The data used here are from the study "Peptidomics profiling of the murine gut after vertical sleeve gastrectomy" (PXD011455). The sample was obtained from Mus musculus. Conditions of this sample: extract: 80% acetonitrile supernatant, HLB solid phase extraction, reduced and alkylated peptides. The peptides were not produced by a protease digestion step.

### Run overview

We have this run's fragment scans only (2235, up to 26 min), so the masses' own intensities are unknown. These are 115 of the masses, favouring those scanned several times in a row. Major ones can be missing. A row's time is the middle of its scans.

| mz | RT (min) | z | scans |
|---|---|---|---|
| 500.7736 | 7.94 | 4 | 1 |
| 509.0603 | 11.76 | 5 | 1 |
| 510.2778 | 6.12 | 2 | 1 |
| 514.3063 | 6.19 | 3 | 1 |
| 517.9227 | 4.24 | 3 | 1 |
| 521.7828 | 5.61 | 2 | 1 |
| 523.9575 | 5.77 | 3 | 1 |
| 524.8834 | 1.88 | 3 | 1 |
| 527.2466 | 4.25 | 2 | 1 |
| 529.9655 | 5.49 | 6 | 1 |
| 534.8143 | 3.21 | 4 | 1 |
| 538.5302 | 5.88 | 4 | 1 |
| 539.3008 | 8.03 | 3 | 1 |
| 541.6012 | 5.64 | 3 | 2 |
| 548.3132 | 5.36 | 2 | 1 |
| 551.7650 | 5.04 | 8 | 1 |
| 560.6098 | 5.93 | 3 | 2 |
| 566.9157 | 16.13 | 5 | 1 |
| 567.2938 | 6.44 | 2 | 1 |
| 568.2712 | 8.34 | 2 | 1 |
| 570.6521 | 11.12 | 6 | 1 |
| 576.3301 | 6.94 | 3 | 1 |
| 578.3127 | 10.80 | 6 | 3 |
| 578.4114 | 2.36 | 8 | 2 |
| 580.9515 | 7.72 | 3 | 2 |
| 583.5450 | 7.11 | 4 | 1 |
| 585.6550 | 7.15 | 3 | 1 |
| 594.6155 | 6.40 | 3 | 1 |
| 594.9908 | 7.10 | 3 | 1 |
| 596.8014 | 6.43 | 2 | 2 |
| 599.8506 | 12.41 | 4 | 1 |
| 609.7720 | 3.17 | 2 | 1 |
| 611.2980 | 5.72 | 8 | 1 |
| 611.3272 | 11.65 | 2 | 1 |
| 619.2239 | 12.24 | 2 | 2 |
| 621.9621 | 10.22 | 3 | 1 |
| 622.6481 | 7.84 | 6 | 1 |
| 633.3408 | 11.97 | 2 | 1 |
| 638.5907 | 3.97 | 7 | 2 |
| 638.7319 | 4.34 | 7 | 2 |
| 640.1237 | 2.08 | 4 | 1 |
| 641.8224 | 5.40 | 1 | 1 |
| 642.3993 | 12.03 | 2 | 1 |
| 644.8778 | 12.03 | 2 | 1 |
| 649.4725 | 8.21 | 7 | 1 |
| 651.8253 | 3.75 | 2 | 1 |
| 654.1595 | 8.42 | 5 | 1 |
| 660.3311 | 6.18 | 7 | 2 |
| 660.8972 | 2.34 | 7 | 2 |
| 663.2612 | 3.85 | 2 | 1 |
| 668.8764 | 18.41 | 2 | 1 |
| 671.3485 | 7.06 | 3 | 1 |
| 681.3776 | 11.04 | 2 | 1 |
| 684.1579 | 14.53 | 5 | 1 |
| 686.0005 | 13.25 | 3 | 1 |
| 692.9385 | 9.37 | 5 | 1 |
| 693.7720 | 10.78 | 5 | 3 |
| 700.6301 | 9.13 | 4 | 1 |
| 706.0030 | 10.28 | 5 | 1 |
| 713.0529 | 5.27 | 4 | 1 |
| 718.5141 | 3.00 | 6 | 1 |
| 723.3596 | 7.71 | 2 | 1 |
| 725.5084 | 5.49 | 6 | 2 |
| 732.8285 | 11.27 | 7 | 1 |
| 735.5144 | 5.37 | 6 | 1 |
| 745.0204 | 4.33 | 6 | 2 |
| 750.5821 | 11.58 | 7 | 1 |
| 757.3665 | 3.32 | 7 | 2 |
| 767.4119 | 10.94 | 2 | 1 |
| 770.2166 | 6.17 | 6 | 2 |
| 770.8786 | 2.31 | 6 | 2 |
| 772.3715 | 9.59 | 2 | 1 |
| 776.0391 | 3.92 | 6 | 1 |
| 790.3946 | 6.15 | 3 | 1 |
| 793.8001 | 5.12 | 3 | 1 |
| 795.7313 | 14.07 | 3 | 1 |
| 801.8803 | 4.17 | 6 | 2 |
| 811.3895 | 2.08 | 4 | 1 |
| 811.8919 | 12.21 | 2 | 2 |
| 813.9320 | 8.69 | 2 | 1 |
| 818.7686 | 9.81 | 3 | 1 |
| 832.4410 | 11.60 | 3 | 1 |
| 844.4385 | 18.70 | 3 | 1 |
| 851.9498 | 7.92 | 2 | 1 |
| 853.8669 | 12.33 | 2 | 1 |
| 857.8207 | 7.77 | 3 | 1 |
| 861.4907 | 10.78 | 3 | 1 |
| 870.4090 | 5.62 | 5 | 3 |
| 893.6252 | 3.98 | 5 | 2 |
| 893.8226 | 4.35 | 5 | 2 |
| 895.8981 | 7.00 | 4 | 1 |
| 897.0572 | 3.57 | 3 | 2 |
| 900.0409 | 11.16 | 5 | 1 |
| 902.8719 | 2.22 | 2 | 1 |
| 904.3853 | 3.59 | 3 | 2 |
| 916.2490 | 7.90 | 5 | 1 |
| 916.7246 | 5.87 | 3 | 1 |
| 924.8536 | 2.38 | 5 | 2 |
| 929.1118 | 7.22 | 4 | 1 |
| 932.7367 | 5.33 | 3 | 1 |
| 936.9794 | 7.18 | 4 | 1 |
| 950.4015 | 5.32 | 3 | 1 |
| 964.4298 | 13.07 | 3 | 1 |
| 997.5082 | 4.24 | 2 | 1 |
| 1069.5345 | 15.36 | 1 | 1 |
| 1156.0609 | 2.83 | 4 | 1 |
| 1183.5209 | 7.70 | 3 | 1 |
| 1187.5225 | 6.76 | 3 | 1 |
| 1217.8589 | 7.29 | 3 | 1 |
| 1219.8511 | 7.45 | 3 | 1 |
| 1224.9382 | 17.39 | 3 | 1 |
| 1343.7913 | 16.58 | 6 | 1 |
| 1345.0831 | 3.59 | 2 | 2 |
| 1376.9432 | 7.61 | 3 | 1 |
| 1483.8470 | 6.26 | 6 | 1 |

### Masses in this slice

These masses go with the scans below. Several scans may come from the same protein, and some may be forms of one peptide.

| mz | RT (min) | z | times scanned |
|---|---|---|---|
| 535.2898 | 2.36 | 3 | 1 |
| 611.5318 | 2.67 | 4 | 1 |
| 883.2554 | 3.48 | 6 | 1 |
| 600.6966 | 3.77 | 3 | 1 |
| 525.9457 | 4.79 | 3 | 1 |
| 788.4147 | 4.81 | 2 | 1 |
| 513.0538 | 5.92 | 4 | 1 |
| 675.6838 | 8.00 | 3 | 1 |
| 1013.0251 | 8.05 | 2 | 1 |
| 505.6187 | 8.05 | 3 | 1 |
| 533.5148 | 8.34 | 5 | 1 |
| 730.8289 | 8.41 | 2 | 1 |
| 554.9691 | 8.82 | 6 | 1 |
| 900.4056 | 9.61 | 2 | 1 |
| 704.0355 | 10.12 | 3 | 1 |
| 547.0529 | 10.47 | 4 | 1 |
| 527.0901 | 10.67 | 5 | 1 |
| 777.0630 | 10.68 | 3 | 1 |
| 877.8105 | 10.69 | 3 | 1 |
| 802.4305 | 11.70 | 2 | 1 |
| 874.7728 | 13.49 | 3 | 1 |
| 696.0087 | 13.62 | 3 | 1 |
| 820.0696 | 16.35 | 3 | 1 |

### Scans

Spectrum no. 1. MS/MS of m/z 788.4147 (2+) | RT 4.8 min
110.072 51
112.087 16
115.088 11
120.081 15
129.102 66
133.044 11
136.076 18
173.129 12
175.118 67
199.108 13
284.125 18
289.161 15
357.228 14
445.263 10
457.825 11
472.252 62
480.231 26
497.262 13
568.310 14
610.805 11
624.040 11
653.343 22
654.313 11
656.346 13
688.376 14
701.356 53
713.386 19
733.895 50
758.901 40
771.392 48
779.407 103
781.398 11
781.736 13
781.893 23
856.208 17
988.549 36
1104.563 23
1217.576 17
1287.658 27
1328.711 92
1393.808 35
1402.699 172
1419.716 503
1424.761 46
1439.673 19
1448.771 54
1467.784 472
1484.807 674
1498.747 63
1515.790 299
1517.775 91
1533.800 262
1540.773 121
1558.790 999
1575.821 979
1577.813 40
Identified fragments: y1 +R 175.12, y2 +N 289.16, y3 +R 445.26, y8 1104.56, b3 +LSR 357.23, b4 +D 472.25, b10 1287.66, b11++ +N 701.36, b5-NH3 568.31, a2 173.13, parent-H2O++ 779.41, parent 1575.82, Imm-R-NH3 112.09, Imm-C(cam) 133.04
Sequence: LSRDLIC(+57.02)LC(+57.02)RNR
Estimated confidence: 90%
Competing matches: none
From: Alpha-defensin 21 (Defa21, Q8C1P2)

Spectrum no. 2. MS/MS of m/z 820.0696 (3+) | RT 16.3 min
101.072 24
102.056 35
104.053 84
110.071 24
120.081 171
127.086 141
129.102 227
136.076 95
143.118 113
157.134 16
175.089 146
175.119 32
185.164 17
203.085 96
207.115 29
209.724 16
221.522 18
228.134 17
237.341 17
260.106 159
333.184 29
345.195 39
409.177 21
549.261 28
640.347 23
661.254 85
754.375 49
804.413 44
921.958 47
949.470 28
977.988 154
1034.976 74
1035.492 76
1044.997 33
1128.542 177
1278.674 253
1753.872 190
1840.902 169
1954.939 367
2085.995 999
Identified fragments: y1 +R 175.12, y3 +AS 333.18, y5 +SE 549.26, y11 1278.67, y13++ +ND 754.38, y15 +FV 1753.87, y16 +S 1840.90, y17 +N 1954.94, y17++ 977.99, y18 +M 2086.00, y20++ +GI 1128.54, b2 +AM 203.09, b3 +G 260.11, y18-NH3++ 1034.98, a2 175.09, Imm-E 102.06, Imm-M 104.05, Imm-F 120.08
Sequence: AMGIMNSFVNDIFERIASEASR
Estimated confidence: 99%
Competing matches: none
From: Histone H2B type 1-F/J/L (H2bc7, P10853) (or a close relative)

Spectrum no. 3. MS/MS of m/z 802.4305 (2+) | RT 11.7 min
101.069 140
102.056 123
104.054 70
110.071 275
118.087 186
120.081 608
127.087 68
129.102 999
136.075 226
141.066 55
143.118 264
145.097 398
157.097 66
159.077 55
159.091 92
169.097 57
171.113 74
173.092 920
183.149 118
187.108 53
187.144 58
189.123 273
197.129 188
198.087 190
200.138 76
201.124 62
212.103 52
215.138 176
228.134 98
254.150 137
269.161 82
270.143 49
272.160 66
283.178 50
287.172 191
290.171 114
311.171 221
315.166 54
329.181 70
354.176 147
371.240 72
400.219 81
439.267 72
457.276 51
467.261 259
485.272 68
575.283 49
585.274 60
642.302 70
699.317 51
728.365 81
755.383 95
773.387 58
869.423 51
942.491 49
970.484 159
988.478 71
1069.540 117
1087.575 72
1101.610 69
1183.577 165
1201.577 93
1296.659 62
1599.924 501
Identified fragments: y1 +V 118.09, y2 +A 189.12, y3 +T 290.17, b2 +GT 159.08, b4 +GV 315.17, b6 +GL 485.27, b13 988.48, b16 +VGG 1201.58, y2-H2O 171.11, y3-H2O 272.16, b2-H2O 141.07, b3-H2O 198.09, b5-H2O 354.18, b6-H2O 467.26, b9-H2O 728.37, b13-H2O 970.48, b14-H2O 1069.54, b16-H2O 1183.58, b17-H2O 1296.66, a4 287.17, a6 457.28, internal GLG 228.13, internal GGIT 329.18, Imm-F 120.08
Sequence: GTGVGLGGFGGAGVGGITAV
Estimated confidence: 90%
Competing matches: none
From: Keratin, type II cytoskeletal 8 (Krt8, P11679) (or a close relative)

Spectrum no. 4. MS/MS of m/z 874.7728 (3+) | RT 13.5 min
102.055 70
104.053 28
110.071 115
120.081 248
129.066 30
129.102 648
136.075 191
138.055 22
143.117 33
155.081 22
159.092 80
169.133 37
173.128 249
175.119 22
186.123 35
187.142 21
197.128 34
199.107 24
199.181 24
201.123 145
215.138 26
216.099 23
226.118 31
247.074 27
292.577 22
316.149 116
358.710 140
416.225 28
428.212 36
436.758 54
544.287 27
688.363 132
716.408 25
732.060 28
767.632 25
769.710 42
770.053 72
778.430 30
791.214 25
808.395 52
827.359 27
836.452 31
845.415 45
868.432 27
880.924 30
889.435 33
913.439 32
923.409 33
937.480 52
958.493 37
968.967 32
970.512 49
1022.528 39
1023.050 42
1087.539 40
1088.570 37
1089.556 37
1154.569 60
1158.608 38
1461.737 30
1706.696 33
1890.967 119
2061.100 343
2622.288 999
Identified fragments: y1 +R 175.12, y6 716.41, y6++ 358.71, y7++ +D 416.23, y15++ 889.44, y16 +I 1890.97, y18 +GI 2061.10, y19++ +D 1088.57, b2 +SL 201.12, b3 +D 316.15, b8 845.42, y12-NH3 1461.74, y15-NH3++ 880.92, y16-NH3++ 937.48, y18-NH3++ 1022.53, a2 173.13, parent 2622.29, Imm-E 102.06, Imm-M 104.05, Imm-Y 136.08
Sequence: SLDMDGIIAEVRAQYEDIANRSR
Estimated confidence: 90%
Competing matches: none
From: Keratin, type II cytoskeletal 8 (Krt8, P11679) (or a close relative)

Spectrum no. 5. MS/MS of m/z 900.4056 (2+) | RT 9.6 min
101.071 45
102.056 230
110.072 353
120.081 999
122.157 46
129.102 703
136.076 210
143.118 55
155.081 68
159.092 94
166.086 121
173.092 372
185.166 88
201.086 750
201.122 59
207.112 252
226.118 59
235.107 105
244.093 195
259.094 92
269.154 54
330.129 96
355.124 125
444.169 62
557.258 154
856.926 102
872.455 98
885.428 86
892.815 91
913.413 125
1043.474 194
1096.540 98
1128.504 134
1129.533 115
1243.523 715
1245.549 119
Identified fragments: y1 +F 166.09, b2 +AE 201.09, b3 +E 330.13, b4 +N 444.17, b5 +L 557.26, b9 1043.47, a2 173.09, internal SF-CO 207.11, internal SF 235.11, internal EN 244.09, internal EE 259.09, Imm-E 102.06, Imm-F 120.08, Imm-W 159.09
Sequence: AEENLDTNRWGNSFF
Estimated confidence: 99%
Competing matches: none
From: Intelectin-1a (Itln1, O88310) (or a close relative)

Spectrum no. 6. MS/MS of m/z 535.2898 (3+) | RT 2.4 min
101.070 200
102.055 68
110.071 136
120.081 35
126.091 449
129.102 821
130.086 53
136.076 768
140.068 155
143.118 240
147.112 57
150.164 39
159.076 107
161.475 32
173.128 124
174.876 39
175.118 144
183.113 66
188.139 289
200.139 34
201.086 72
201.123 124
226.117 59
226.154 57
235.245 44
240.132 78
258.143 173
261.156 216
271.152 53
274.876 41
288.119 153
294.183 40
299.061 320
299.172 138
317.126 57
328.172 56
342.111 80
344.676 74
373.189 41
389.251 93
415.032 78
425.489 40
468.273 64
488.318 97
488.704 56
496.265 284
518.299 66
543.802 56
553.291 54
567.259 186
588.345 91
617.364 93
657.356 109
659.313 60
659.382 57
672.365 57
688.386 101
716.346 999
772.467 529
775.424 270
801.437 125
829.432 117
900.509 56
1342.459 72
Identified fragments: y1 +K 147.11, y2 +N 261.16, y3 +K 389.25, y4 +V 488.32, y5 +E 617.36, y6 +A 688.39, y7 +S 775.42, b2 +NR 271.15, b3 +G 328.17, b5 +PA 496.27, b6 +Y 659.31, b7 +G 716.35, b8 +L 829.43, b13++ 672.37, y1-H2O 129.10, y1-NH3 130.09, a8 801.44, internal GPA 226.12, internal GLS-H2O 240.13, internal GLS 258.14, internal SAE 288.12, Imm-E 102.06, Imm-Y 136.08
Sequence: NRGPAYGLSAEVKNK
Estimated confidence: 99%
Competing matches: none
From: Calponin-1 (Cnn1, Q08091)

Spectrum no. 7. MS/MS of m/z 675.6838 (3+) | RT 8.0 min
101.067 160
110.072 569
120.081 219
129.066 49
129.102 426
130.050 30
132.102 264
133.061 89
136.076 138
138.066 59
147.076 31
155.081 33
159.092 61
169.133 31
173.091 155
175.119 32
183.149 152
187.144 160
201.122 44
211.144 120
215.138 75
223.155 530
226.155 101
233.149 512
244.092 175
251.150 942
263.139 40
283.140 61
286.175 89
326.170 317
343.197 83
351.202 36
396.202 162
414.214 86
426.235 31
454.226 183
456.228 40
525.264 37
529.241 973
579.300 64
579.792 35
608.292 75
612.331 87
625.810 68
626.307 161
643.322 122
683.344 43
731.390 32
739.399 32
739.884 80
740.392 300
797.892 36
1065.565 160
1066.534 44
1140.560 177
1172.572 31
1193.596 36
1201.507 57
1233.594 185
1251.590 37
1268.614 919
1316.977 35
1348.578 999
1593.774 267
Identified fragments: y1 +I 132.10, y2 +T 233.15, b2 +HL 251.15, b3 +Y 414.21, b4 +D 529.24, b10 1140.56, b11 +Q 1268.61, b12++ +P 683.34, b13++ +L 739.88, b14 +D 1593.77, y2-H2O 215.14, y3-H2O 286.18, y6-NH3 643.32, y7-H2O 739.40, y15-NH3++ 797.89, b3-H2O 396.20, b11-NH3 1251.59, b11-H2O++ 625.81, b11-NH3++ 626.31, a2 223.16, internal AT-H2O 155.08, internal AT 173.09, internal PL-CO 183.15, internal PL 211.14, internal PK 226.16, internal DQ 244.09, internal PLD 326.17, internal DQPL 454.23, internal PLDQA 525.26, internal PKLGTD 612.33, Imm-H 110.07, Imm-Y 136.08
Sequence: HLYDPKLGTDQPLDQATI
Estimated confidence: 99%
Competing matches: none
From: Calponin-1 (Cnn1, Q08091)

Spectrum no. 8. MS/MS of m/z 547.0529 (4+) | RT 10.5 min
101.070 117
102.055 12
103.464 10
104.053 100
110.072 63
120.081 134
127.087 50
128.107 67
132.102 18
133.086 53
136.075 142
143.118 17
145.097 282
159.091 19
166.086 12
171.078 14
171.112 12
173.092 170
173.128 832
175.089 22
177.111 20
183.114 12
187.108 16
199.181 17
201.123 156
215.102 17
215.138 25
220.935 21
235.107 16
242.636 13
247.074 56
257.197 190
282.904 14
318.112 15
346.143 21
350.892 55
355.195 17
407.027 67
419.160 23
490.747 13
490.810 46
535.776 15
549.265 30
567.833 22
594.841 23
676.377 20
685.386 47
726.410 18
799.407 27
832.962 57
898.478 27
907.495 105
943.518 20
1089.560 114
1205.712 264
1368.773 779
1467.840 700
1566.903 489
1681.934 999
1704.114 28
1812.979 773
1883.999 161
Identified fragments: y9++ 567.83, y10 +A 1205.71, y11 +Y 1368.77, y12 +V 1467.84, y13 +V 1566.90, y14 +D 1681.93, y15 +M 1812.98, y16 +A 1884.00, b2 +TV 201.12, y10-NH3++ 594.84, y11-NH3++ 676.38, y14-NH3++ 832.96, y15-NH3++ 898.48, b2-H2O 183.11, b4-H2O 355.20, b8-H2O 799.41, a2 173.13, internal TA-CO 145.10, internal TA 173.09, internal DV-CO 187.11, internal DV 215.10, internal TL 215.14, internal YA 235.11, internal MD 247.07, internal AMD 318.11, internal MDV 346.14, internal TAMD 419.16, Imm-Q 101.07, Imm-M 104.05, Imm-Y 136.08
Sequence: TVTAMDVVYALKRQGRTLY
Estimated confidence: 99%
Competing matches: none
From: Histone H4 (H4c1, P62806)

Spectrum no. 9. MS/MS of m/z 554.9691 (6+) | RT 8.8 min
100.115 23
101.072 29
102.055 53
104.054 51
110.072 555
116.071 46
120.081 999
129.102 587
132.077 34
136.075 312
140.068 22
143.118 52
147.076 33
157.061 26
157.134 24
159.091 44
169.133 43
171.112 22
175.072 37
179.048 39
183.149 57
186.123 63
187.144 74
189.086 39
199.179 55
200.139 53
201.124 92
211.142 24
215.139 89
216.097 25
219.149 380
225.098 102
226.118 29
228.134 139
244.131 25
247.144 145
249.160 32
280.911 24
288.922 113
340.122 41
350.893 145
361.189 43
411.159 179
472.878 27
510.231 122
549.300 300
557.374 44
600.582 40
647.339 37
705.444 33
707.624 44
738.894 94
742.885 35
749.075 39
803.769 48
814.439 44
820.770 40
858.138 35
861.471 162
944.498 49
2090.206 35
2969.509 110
Identified fragments: none
Sequence: unknown

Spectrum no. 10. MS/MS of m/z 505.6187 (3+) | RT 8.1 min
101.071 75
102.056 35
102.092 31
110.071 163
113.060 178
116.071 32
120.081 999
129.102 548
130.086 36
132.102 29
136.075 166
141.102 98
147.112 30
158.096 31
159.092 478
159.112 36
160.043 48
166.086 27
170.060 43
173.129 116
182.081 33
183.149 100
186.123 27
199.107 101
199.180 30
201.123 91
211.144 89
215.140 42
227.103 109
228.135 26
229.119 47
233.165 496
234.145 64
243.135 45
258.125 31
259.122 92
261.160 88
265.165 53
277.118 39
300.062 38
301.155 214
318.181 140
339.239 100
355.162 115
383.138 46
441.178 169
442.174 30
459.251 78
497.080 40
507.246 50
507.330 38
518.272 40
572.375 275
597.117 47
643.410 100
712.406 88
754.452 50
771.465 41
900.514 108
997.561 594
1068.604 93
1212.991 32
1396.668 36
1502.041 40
Identified fragments: y1 +K 147.11, y2 +S 234.15, y5 +PLK 572.38, y6 +A 643.41, y7 +Q 771.47, y8 +E 900.51, y9 +P 997.56, y10 +A 1068.60, b2 +FL 261.16, b4 +WA 518.27, y1-H2O 129.10, y1-NH3 130.09, y7-NH3 754.45, a2 233.17, internal PL-CO 183.15, internal PE-CO 199.11, internal PL 211.14, internal PE 227.10, internal WA 258.13, internal PLK 339.24, internal PEQ 355.16, Imm-Q 101.07, Imm-E 102.06, Imm-F 120.08, Imm-W 159.09
Sequence: FLWAPEQAPLKSK
Estimated confidence: 99%
Competing matches: none
From: Destrin (Dstn, Q9R0P5)

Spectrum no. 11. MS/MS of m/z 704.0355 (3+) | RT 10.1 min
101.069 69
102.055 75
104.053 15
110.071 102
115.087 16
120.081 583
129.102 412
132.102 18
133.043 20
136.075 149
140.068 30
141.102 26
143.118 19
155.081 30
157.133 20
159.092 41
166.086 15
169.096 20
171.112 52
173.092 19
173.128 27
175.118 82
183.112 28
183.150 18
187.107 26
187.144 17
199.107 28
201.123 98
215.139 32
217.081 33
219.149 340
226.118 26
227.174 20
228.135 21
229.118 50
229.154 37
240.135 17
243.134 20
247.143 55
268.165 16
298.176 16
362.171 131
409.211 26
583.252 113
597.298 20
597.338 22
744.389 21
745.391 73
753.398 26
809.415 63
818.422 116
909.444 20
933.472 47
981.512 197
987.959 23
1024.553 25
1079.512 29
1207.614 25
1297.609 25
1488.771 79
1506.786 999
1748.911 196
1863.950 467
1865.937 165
Identified fragments: y1 +R 175.12, y5 597.30, y6 +R 753.40, y8 +EV 981.51, y13 1506.79, y14++ +E 818.42, y15 +L 1748.91, y16 +D 1863.95, b2 +FV 247.14, b3 +D 362.17, y9-NH3 1079.51, y13-H2O 1488.77, y13-NH3++ 745.39, y14-H2O++ 809.42, a2 219.15, internal PT-CO 171.11, internal TV-CO 173.13, internal TV-H2O 183.11, internal PT 199.11, internal TV 201.12, internal LE-CO 215.14, internal DL 229.12, internal LE 243.13, internal PTV 298.18, Imm-E 102.06, Imm-F 120.08, Imm-Y 136.08
Sequence: FVDLEPTVIDEVRTGTYR
Estimated confidence: 90%
Competing matches: none
From: Tubulin alpha-1B chain (Tuba1b, P05213) (or a close relative)

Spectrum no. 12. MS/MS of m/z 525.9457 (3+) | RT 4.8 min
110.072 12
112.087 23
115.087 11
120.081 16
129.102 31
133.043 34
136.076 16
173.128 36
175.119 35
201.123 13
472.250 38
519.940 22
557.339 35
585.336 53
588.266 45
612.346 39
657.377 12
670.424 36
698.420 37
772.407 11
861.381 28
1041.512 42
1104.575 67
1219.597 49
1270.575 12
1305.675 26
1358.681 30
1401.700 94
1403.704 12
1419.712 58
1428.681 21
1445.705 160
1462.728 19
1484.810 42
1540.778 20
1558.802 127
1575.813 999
Same neutral mass as scan 1, at another charge and at about the same time. Shared peaks include scan 1's b4, y1 and y8.
Identified fragments: y1 +R 175.12, y8 1104.58, y9 +D 1219.60, y11 +SR 1462.73, b2 +LS 201.12, b4 +RD 472.25, b5 +L 585.34, b6 +I 698.42, b11 1401.70, y4-NH3 588.27, y6-NH3 861.38, y10-NH3 1358.68, y11-NH3 1445.71, a2 173.13, a5 557.34, a6 670.42, parent-H2O+++ 519.94, parent 1575.81, Imm-R-NH3 112.09, Imm-C(cam) 133.04
Sequence: LSRDLIC(+57.02)LC(+57.02)RNR
Estimated confidence: 99%
Competing matches: none
From: Alpha-defensin 21 (Defa21, Q8C1P2)

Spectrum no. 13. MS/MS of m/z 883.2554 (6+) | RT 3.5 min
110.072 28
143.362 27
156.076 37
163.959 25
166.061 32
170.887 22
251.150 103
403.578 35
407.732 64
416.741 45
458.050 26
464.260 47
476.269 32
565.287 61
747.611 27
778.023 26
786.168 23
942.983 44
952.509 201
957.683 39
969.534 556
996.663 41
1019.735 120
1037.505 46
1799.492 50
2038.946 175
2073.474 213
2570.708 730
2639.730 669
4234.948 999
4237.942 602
Identified fragments: none
Sequence: unknown

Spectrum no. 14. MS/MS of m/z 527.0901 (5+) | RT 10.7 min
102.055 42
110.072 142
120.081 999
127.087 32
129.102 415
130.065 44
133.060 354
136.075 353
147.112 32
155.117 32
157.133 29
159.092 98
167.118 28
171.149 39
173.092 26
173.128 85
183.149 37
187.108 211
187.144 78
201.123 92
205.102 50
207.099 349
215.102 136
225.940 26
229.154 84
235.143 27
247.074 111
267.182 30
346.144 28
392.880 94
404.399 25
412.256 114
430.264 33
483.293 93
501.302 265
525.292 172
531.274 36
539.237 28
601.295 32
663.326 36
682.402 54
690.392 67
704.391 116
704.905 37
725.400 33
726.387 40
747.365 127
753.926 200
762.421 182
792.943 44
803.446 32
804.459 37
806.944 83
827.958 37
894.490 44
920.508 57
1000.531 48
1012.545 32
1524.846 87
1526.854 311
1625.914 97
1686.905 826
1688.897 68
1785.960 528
Identified fragments: y2 +GG 133.06, y14++ 762.42, y15 +Y 1686.91, y16 +V 1785.96, y18++ +DV 1000.53, b4 430.26, b5 +A 501.30, b7 +MD 747.37, b4-H2O 412.26, b5-H2O 483.29, internal TA 173.09, internal TV-CO 173.13, internal DV-CO 187.11, internal TV 201.12, internal DV 215.10, internal MD 247.07, Imm-F 120.08, Imm-Y 136.08
Sequence: KTVTAMDVVYALKRQGRTLYGFGG
Estimated confidence: 90%
Competing matches: none
From: Histone H4 (H4c1, P62806)

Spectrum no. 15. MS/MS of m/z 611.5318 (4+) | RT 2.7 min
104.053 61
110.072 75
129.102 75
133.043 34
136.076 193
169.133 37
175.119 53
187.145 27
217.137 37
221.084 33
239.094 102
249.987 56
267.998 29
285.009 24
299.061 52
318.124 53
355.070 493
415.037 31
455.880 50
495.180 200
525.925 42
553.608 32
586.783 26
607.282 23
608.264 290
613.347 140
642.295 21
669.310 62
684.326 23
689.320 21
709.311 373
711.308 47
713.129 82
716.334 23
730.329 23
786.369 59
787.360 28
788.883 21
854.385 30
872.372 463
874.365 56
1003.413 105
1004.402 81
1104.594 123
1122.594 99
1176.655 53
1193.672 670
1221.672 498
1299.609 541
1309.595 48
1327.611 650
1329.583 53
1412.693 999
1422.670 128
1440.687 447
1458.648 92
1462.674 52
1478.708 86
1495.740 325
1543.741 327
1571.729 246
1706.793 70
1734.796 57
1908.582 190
Identified fragments: y1 +R 175.12, y3 +C(+57.02)C(+57.02) 495.18, y4 +L 608.26, y5 +T 709.31, y6 +Y 872.37, y7 +M 1003.41, b11 1327.61, b12 +L 1440.69, b13 +M 1571.73, b13++ 786.37, b14 +Y 1734.80, y2-NH3 318.12, y12-H2O++ 788.88, b11-H2O 1309.60, b12-H2O 1422.67, a11 1299.61, a12 1412.69, a13 1543.74, a14 1706.79, Imm-M 104.05, Imm-H 110.07, Imm-C(cam) 133.04, Imm-Y 136.08
Sequence: ERMNGTC(+57.02)RKGHLMYTLC(+57.02)C(+57.02)R
Estimated confidence: 90%
Competing matches: none
From: Alpha-defensin 3 (Defa3, P28310) (or a close relative)

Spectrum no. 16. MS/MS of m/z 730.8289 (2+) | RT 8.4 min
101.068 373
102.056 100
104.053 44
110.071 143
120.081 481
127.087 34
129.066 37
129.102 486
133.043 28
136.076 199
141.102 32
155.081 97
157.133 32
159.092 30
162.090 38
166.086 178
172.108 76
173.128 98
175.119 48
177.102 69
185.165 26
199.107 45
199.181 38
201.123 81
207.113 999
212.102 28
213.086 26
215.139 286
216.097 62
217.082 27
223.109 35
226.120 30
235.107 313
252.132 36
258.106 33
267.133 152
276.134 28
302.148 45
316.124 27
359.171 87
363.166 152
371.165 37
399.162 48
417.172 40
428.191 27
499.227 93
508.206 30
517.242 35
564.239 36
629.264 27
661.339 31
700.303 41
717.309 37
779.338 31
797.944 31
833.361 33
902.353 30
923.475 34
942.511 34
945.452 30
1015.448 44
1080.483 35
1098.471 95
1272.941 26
Identified fragments: y1 +F 166.09, y2 +T 267.13, b2 +SF 235.11, b3 +Q 363.17, b5 +PG 517.24, y5-NH3 508.21, y6-H2O 564.24, y9-H2O 779.34, b5-H2O 499.23, a2 207.11, internal PG-CO 127.09, internal AG 129.07, internal PG 155.08, internal NT 216.10, internal QP 226.12, internal FQ 276.13, internal PGF 302.15, internal GGSN 316.12, internal PGFG 359.17, Imm-F 120.08
Sequence: SFQPGFGSAGGSNTF
Estimated confidence: 90%
Competing matches: none
From: Keratin, type II cytoskeletal 8 (Krt8, P11679) (or a close relative)

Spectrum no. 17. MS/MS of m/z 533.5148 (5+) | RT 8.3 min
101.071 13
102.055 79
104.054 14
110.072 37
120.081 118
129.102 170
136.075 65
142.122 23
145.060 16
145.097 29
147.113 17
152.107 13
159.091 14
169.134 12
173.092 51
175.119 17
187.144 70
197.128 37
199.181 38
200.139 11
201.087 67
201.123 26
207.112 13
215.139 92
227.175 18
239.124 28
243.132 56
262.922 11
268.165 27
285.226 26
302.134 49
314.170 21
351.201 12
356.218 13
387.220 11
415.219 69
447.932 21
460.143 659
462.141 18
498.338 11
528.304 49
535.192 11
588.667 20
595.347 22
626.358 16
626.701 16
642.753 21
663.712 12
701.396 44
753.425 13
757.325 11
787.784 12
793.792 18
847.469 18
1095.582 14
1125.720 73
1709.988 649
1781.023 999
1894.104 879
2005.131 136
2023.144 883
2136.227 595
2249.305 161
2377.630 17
Identified fragments: y1 +R 175.12, y4 +IIP 498.34, y9 1125.72, y15 1709.99, y16 +A 1781.02, y17 +L 1894.10, y18 +E 2023.14, y19 +L 2136.23, y20 +I 2249.31, b2 +LT 215.14, b4 +AE 415.22, b5 +I 528.30, y18-H2O 2005.13, b2-H2O 197.13, b3-H2O 268.17, a2 187.14, internal TA-CO 145.10, internal TA 173.09, internal IL-CO 199.18, internal AE 201.09, internal IL 227.18, internal EI 243.13, internal TAE 302.13, internal AEI 314.17, internal EIL 356.22, Imm-E 102.06
Sequence: LTAEILELAGNAARDNKKTRIIPR
Estimated confidence: 90%
Competing matches: none
From: Histone H2A type 1-B (H2ac4, C0HKE1) (or a close relative)

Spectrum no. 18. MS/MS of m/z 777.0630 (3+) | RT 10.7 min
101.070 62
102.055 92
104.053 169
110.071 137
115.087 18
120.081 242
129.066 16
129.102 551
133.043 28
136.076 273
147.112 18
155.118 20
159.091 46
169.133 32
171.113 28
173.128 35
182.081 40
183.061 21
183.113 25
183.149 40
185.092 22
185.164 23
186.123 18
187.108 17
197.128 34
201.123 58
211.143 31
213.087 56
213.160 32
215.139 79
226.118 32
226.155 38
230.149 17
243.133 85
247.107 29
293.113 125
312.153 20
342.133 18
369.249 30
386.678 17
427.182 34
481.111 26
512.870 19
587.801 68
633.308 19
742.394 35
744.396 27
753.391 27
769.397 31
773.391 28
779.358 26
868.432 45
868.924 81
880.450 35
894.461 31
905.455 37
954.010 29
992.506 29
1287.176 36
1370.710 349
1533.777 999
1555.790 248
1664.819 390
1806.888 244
Identified fragments: y1 +Y 182.08, b2 +KG 186.12, b12++ 587.80, b14 +PV 1370.71, b15 +Y 1533.78, b16 +M 1664.82, b17++ +A 868.43, b18 +A 1806.89, y2-H2O 293.11, internal GA-CO 101.07, internal GA 129.07, internal PV-CO 169.13, internal AV 171.11, internal VL-CO 185.16, internal PV 197.13, internal VL 213.16, internal LE-CO 215.14, internal GAP 226.12, internal LE 243.13, internal PVYMAA 633.31, Imm-E 102.06, Imm-M 104.05, Imm-Y 136.08
Sequence: KGNYAERVGAGAPVYMAAVLEY
Estimated confidence: 90%
Competing matches: none
From: Histone H2A type 2-A (Hist2h2aa1, Q6GSS7) (or a close relative)

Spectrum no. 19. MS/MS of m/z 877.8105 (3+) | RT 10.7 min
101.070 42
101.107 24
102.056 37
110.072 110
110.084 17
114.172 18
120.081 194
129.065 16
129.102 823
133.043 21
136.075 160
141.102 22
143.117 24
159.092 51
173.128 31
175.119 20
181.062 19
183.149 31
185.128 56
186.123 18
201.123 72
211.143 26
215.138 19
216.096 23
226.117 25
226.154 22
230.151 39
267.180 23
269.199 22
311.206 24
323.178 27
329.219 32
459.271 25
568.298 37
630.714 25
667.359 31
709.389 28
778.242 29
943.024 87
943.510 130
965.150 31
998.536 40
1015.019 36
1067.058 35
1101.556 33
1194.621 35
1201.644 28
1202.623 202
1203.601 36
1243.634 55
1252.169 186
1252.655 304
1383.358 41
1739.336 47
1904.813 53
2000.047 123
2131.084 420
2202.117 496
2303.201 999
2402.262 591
Identified fragments: y17++ 943.02, y18 +D 2000.05, y19 +M 2131.08, y20 +A 2202.12, y21 +T 2303.20, y22 +V 2402.26, y22++ 1201.64, y23++ +T 1252.17, b2 +KT 230.15, b3 +V 329.22, y11-NH3 1194.62, y23-NH3++ 1243.63, b3-H2O 311.21, a1 101.11, internal TV-CO 173.13, internal AL 185.13, internal TV 201.12, internal TL 215.14, Imm-Q 101.07, Imm-F 120.08, Imm-Y 136.08
Sequence: KTVTAMDVVYALKRQGRTLYGFGG
Estimated confidence: 90%
Competing matches: none
From: Histone H4 (H4c1, P62806)

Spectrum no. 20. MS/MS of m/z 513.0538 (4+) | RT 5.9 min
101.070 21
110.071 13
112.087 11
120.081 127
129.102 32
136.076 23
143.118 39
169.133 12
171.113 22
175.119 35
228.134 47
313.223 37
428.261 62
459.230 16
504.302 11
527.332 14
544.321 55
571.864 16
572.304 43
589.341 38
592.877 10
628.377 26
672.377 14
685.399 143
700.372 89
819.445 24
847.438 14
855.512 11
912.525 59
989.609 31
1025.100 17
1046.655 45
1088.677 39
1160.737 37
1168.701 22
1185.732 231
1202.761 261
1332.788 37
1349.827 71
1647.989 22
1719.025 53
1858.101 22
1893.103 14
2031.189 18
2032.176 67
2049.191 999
Identified fragments: y1 +R 175.12, y10 1202.76, y11 +F 1349.83, y14 +GLQ 1647.99, y15 +A 1719.03, b5 459.23, b7 +LQ 700.37, b8 +F 847.44, y8-NH3 989.61, y9-NH3 1088.68, y10-NH3 1185.73, y11-NH3 1332.79, y16-NH3 1858.10, a7 672.38, a8 819.45, parent++ 1025.10, parent 2049.19, Imm-Q 101.07, Imm-H 110.07, Imm-R-NH3 112.09, Imm-F 120.08
Sequence: SSRAGLQFPVGRVHRLLR
Estimated confidence: 90%
Competing matches: none
From: Histone H2A type 1-B (H2ac4, C0HKE1) (or a close relative)

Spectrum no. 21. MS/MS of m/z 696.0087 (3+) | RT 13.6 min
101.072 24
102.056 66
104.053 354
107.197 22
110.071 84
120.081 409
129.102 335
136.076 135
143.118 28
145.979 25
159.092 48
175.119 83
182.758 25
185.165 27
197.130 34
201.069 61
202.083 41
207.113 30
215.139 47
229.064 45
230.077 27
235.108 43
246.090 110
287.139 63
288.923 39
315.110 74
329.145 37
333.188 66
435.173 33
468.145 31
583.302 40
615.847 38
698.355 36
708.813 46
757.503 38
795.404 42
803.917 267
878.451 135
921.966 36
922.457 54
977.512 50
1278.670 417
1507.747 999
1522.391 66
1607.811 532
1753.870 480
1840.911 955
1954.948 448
Against scan 2, the neutral mass is about 372.18 Da lighter. The peaks in common include that scan's y1, y3, y11, y15, y16 and y17.
Identified fragments: y1 +R 175.12, y3 +AS 333.19, y10++ 583.30, y11 +I 1278.67, y13 +ND 1507.75, y14++ +V 803.92, y15 +F 1753.87, y16 +S 1840.91, y17 +N 1954.95, b2 +MN 246.09, y14-NH3++ 795.40, b2-NH3 229.06, b3-H2O 315.11, internal NS 202.08, internal SF-CO 207.11, internal ND 230.08, internal SF 235.11, internal VND 329.15, Imm-E 102.06, Imm-M 104.05, Imm-F 120.08
Sequence: MNSFVNDIFERIASEASR
Estimated confidence: 95%
Competing matches: none
From: Histone H2B type 1-F/J/L (H2bc7, P10853) (or a close relative)

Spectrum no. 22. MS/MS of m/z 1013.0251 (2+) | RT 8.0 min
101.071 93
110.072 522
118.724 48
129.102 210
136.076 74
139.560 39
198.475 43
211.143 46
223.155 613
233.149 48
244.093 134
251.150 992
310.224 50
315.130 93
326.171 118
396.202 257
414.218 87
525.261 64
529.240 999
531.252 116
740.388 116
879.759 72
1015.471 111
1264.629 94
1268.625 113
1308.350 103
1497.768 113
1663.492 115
The same neutral mass as scan 7, at another charge and at about the same time. Shared peaks include scan 7's b2, b3, b4, b11 and y2.
Identified fragments: y2 +TI 233.15, b2 +HL 251.15, b3 +Y 414.22, b4 +D 529.24, b11 1268.63, y7-NH3 740.39, b3-H2O 396.20, a2 223.16, internal PL 211.14, internal DQ 244.09, internal DQA 315.13, internal PLD 326.17, Imm-Q 101.07, Imm-H 110.07, Imm-Y 136.08
Sequence: HLYDPKLGTDQPLDQATI
Estimated confidence: 90%
Competing matches: none
From: Calponin-1 (Cnn1, Q08091)

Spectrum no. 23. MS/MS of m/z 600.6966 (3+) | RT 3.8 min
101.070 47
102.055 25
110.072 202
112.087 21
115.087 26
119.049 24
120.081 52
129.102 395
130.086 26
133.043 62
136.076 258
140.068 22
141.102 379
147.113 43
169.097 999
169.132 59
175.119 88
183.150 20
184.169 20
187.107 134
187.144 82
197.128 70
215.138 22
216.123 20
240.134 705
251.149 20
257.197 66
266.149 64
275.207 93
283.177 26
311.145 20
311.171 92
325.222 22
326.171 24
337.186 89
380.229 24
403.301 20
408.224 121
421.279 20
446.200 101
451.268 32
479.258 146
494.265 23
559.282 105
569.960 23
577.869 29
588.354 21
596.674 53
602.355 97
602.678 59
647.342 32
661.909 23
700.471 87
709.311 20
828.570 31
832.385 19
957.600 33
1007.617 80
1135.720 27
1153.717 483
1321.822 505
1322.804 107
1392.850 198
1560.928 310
Identified fragments: y1 +K 147.11, y2 +K 275.21, y3 +K 403.30, y6 +TPV 700.47, y7 +K 828.57, y8 +E 957.60, y10 +PV 1153.72, y12 +PA 1321.82, y13 +A 1392.85, y15 +PA 1560.93, b2 +PA 169.10, b3 +A 240.13, b4 +P 337.19, b5 +A 408.22, b6 +A 479.26, b8 +PA 647.34, y1-H2O 129.10, y1-NH3 130.09, y2-H2O 257.20, y10-H2O 1135.72, a2 141.10, a5 380.23, a6 451.27, internal PV-CO 169.13, internal PV 197.13, internal PAP 266.15, internal AAPA 311.17, internal PVK 325.22, internal PVE 326.17, Imm-E 102.06
Sequence: PAAPAAPAPVEKTPVKKK
Estimated confidence: 99%
Competing matches: none
From: Histone H1.3 (H1-3, P43277)

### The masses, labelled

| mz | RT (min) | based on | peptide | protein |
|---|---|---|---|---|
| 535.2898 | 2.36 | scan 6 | NRGPAYGLSAEVKNK | Cnn1 |
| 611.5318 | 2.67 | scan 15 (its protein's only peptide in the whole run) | ERMNGTC(+57.02)RKGHLMYTLC(+57.02)C(+57.02)R | Defa3 (or a close relative) (rests on one peptide) |
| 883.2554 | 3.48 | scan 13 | unknown | - |
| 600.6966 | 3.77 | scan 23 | PAAPAAPAPVEKTPVKKK | H1-3 |
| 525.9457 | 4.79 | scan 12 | LSRDLIC(+57.02)LC(+57.02)RNR | Defa21 |
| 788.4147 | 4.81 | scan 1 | LSRDLIC(+57.02)LC(+57.02)RNR | Defa21 |
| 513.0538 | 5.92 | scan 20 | SSRAGLQFPVGRVHRLLR | H2ac4 (or a close relative) |
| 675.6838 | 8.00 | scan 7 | HLYDPKLGTDQPLDQATI | Cnn1 |
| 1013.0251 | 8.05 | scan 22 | HLYDPKLGTDQPLDQATI | Cnn1 |
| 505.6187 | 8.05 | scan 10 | FLWAPEQAPLKSK | Dstn |
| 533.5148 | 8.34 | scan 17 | LTAEILELAGNAARDNKKTRIIPR | H2ac4 (or a close relative) |
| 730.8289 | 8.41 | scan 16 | SFQPGFGSAGGSNTF | Krt8 (or a close relative) |
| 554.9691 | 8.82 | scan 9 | unknown | - |
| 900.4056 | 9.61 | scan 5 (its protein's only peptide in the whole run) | AEENLDTNRWGNSFF | Itln1 (or a close relative) (rests on one peptide) |
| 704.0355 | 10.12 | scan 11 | FVDLEPTVIDEVRTGTYR | Tuba1b (or a close relative) |
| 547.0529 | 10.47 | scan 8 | TVTAMDVVYALKRQGRTLY | H4c1 |
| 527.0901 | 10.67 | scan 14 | KTVTAMDVVYALKRQGRTLYGFGG | H4c1 |
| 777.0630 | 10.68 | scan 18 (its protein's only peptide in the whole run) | KGNYAERVGAGAPVYMAAVLEY | Hist2h2aa1 (or a close relative) (rests on one peptide) |
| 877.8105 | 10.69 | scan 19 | KTVTAMDVVYALKRQGRTLYGFGG | H4c1 |
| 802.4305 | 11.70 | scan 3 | GTGVGLGGFGGAGVGGITAV | Krt8 (or a close relative) |
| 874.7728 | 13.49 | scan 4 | SLDMDGIIAEVRAQYEDIANRSR | Krt8 (or a close relative) |
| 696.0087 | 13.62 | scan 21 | MNSFVNDIFERIASEASR | H2bc7 (or a close relative) |
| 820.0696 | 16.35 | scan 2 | AMGIMNSFVNDIFERIASEASR | H2bc7 (or a close relative) |

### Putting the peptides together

- Scans 2 and 21: 2 peptides of Histone H2B type 1-F/J/L (H2bc7, P10853). These scans cover residues 59-80 of its 126 residues. Each could also come from a close relative.
- Scans 3, 4 and 16: 3 peptides of Keratin, type II cytoskeletal 8 (Krt8, P11679). These scans cover residues 53-72, 259-281 and 447-461 of its 490 residues.
- Scans 6, 7 and 22: 2 peptides of Calponin-1 (Cnn1, Q08091). These scans cover residues 7-21 and 187-204 of its 297 residues.
- Scans 8, 14 and 19: 2 peptides of Histone H4 (H4c1, P62806). These scans cover residues 80-103 of its 103 residues.
- Scans 17 and 20: 2 peptides of Histone H2A type 1-B (H2ac4, C0HKE1). These scans cover residues 19-36 and 59-82 of its 130 residues. Each could also come from a close relative.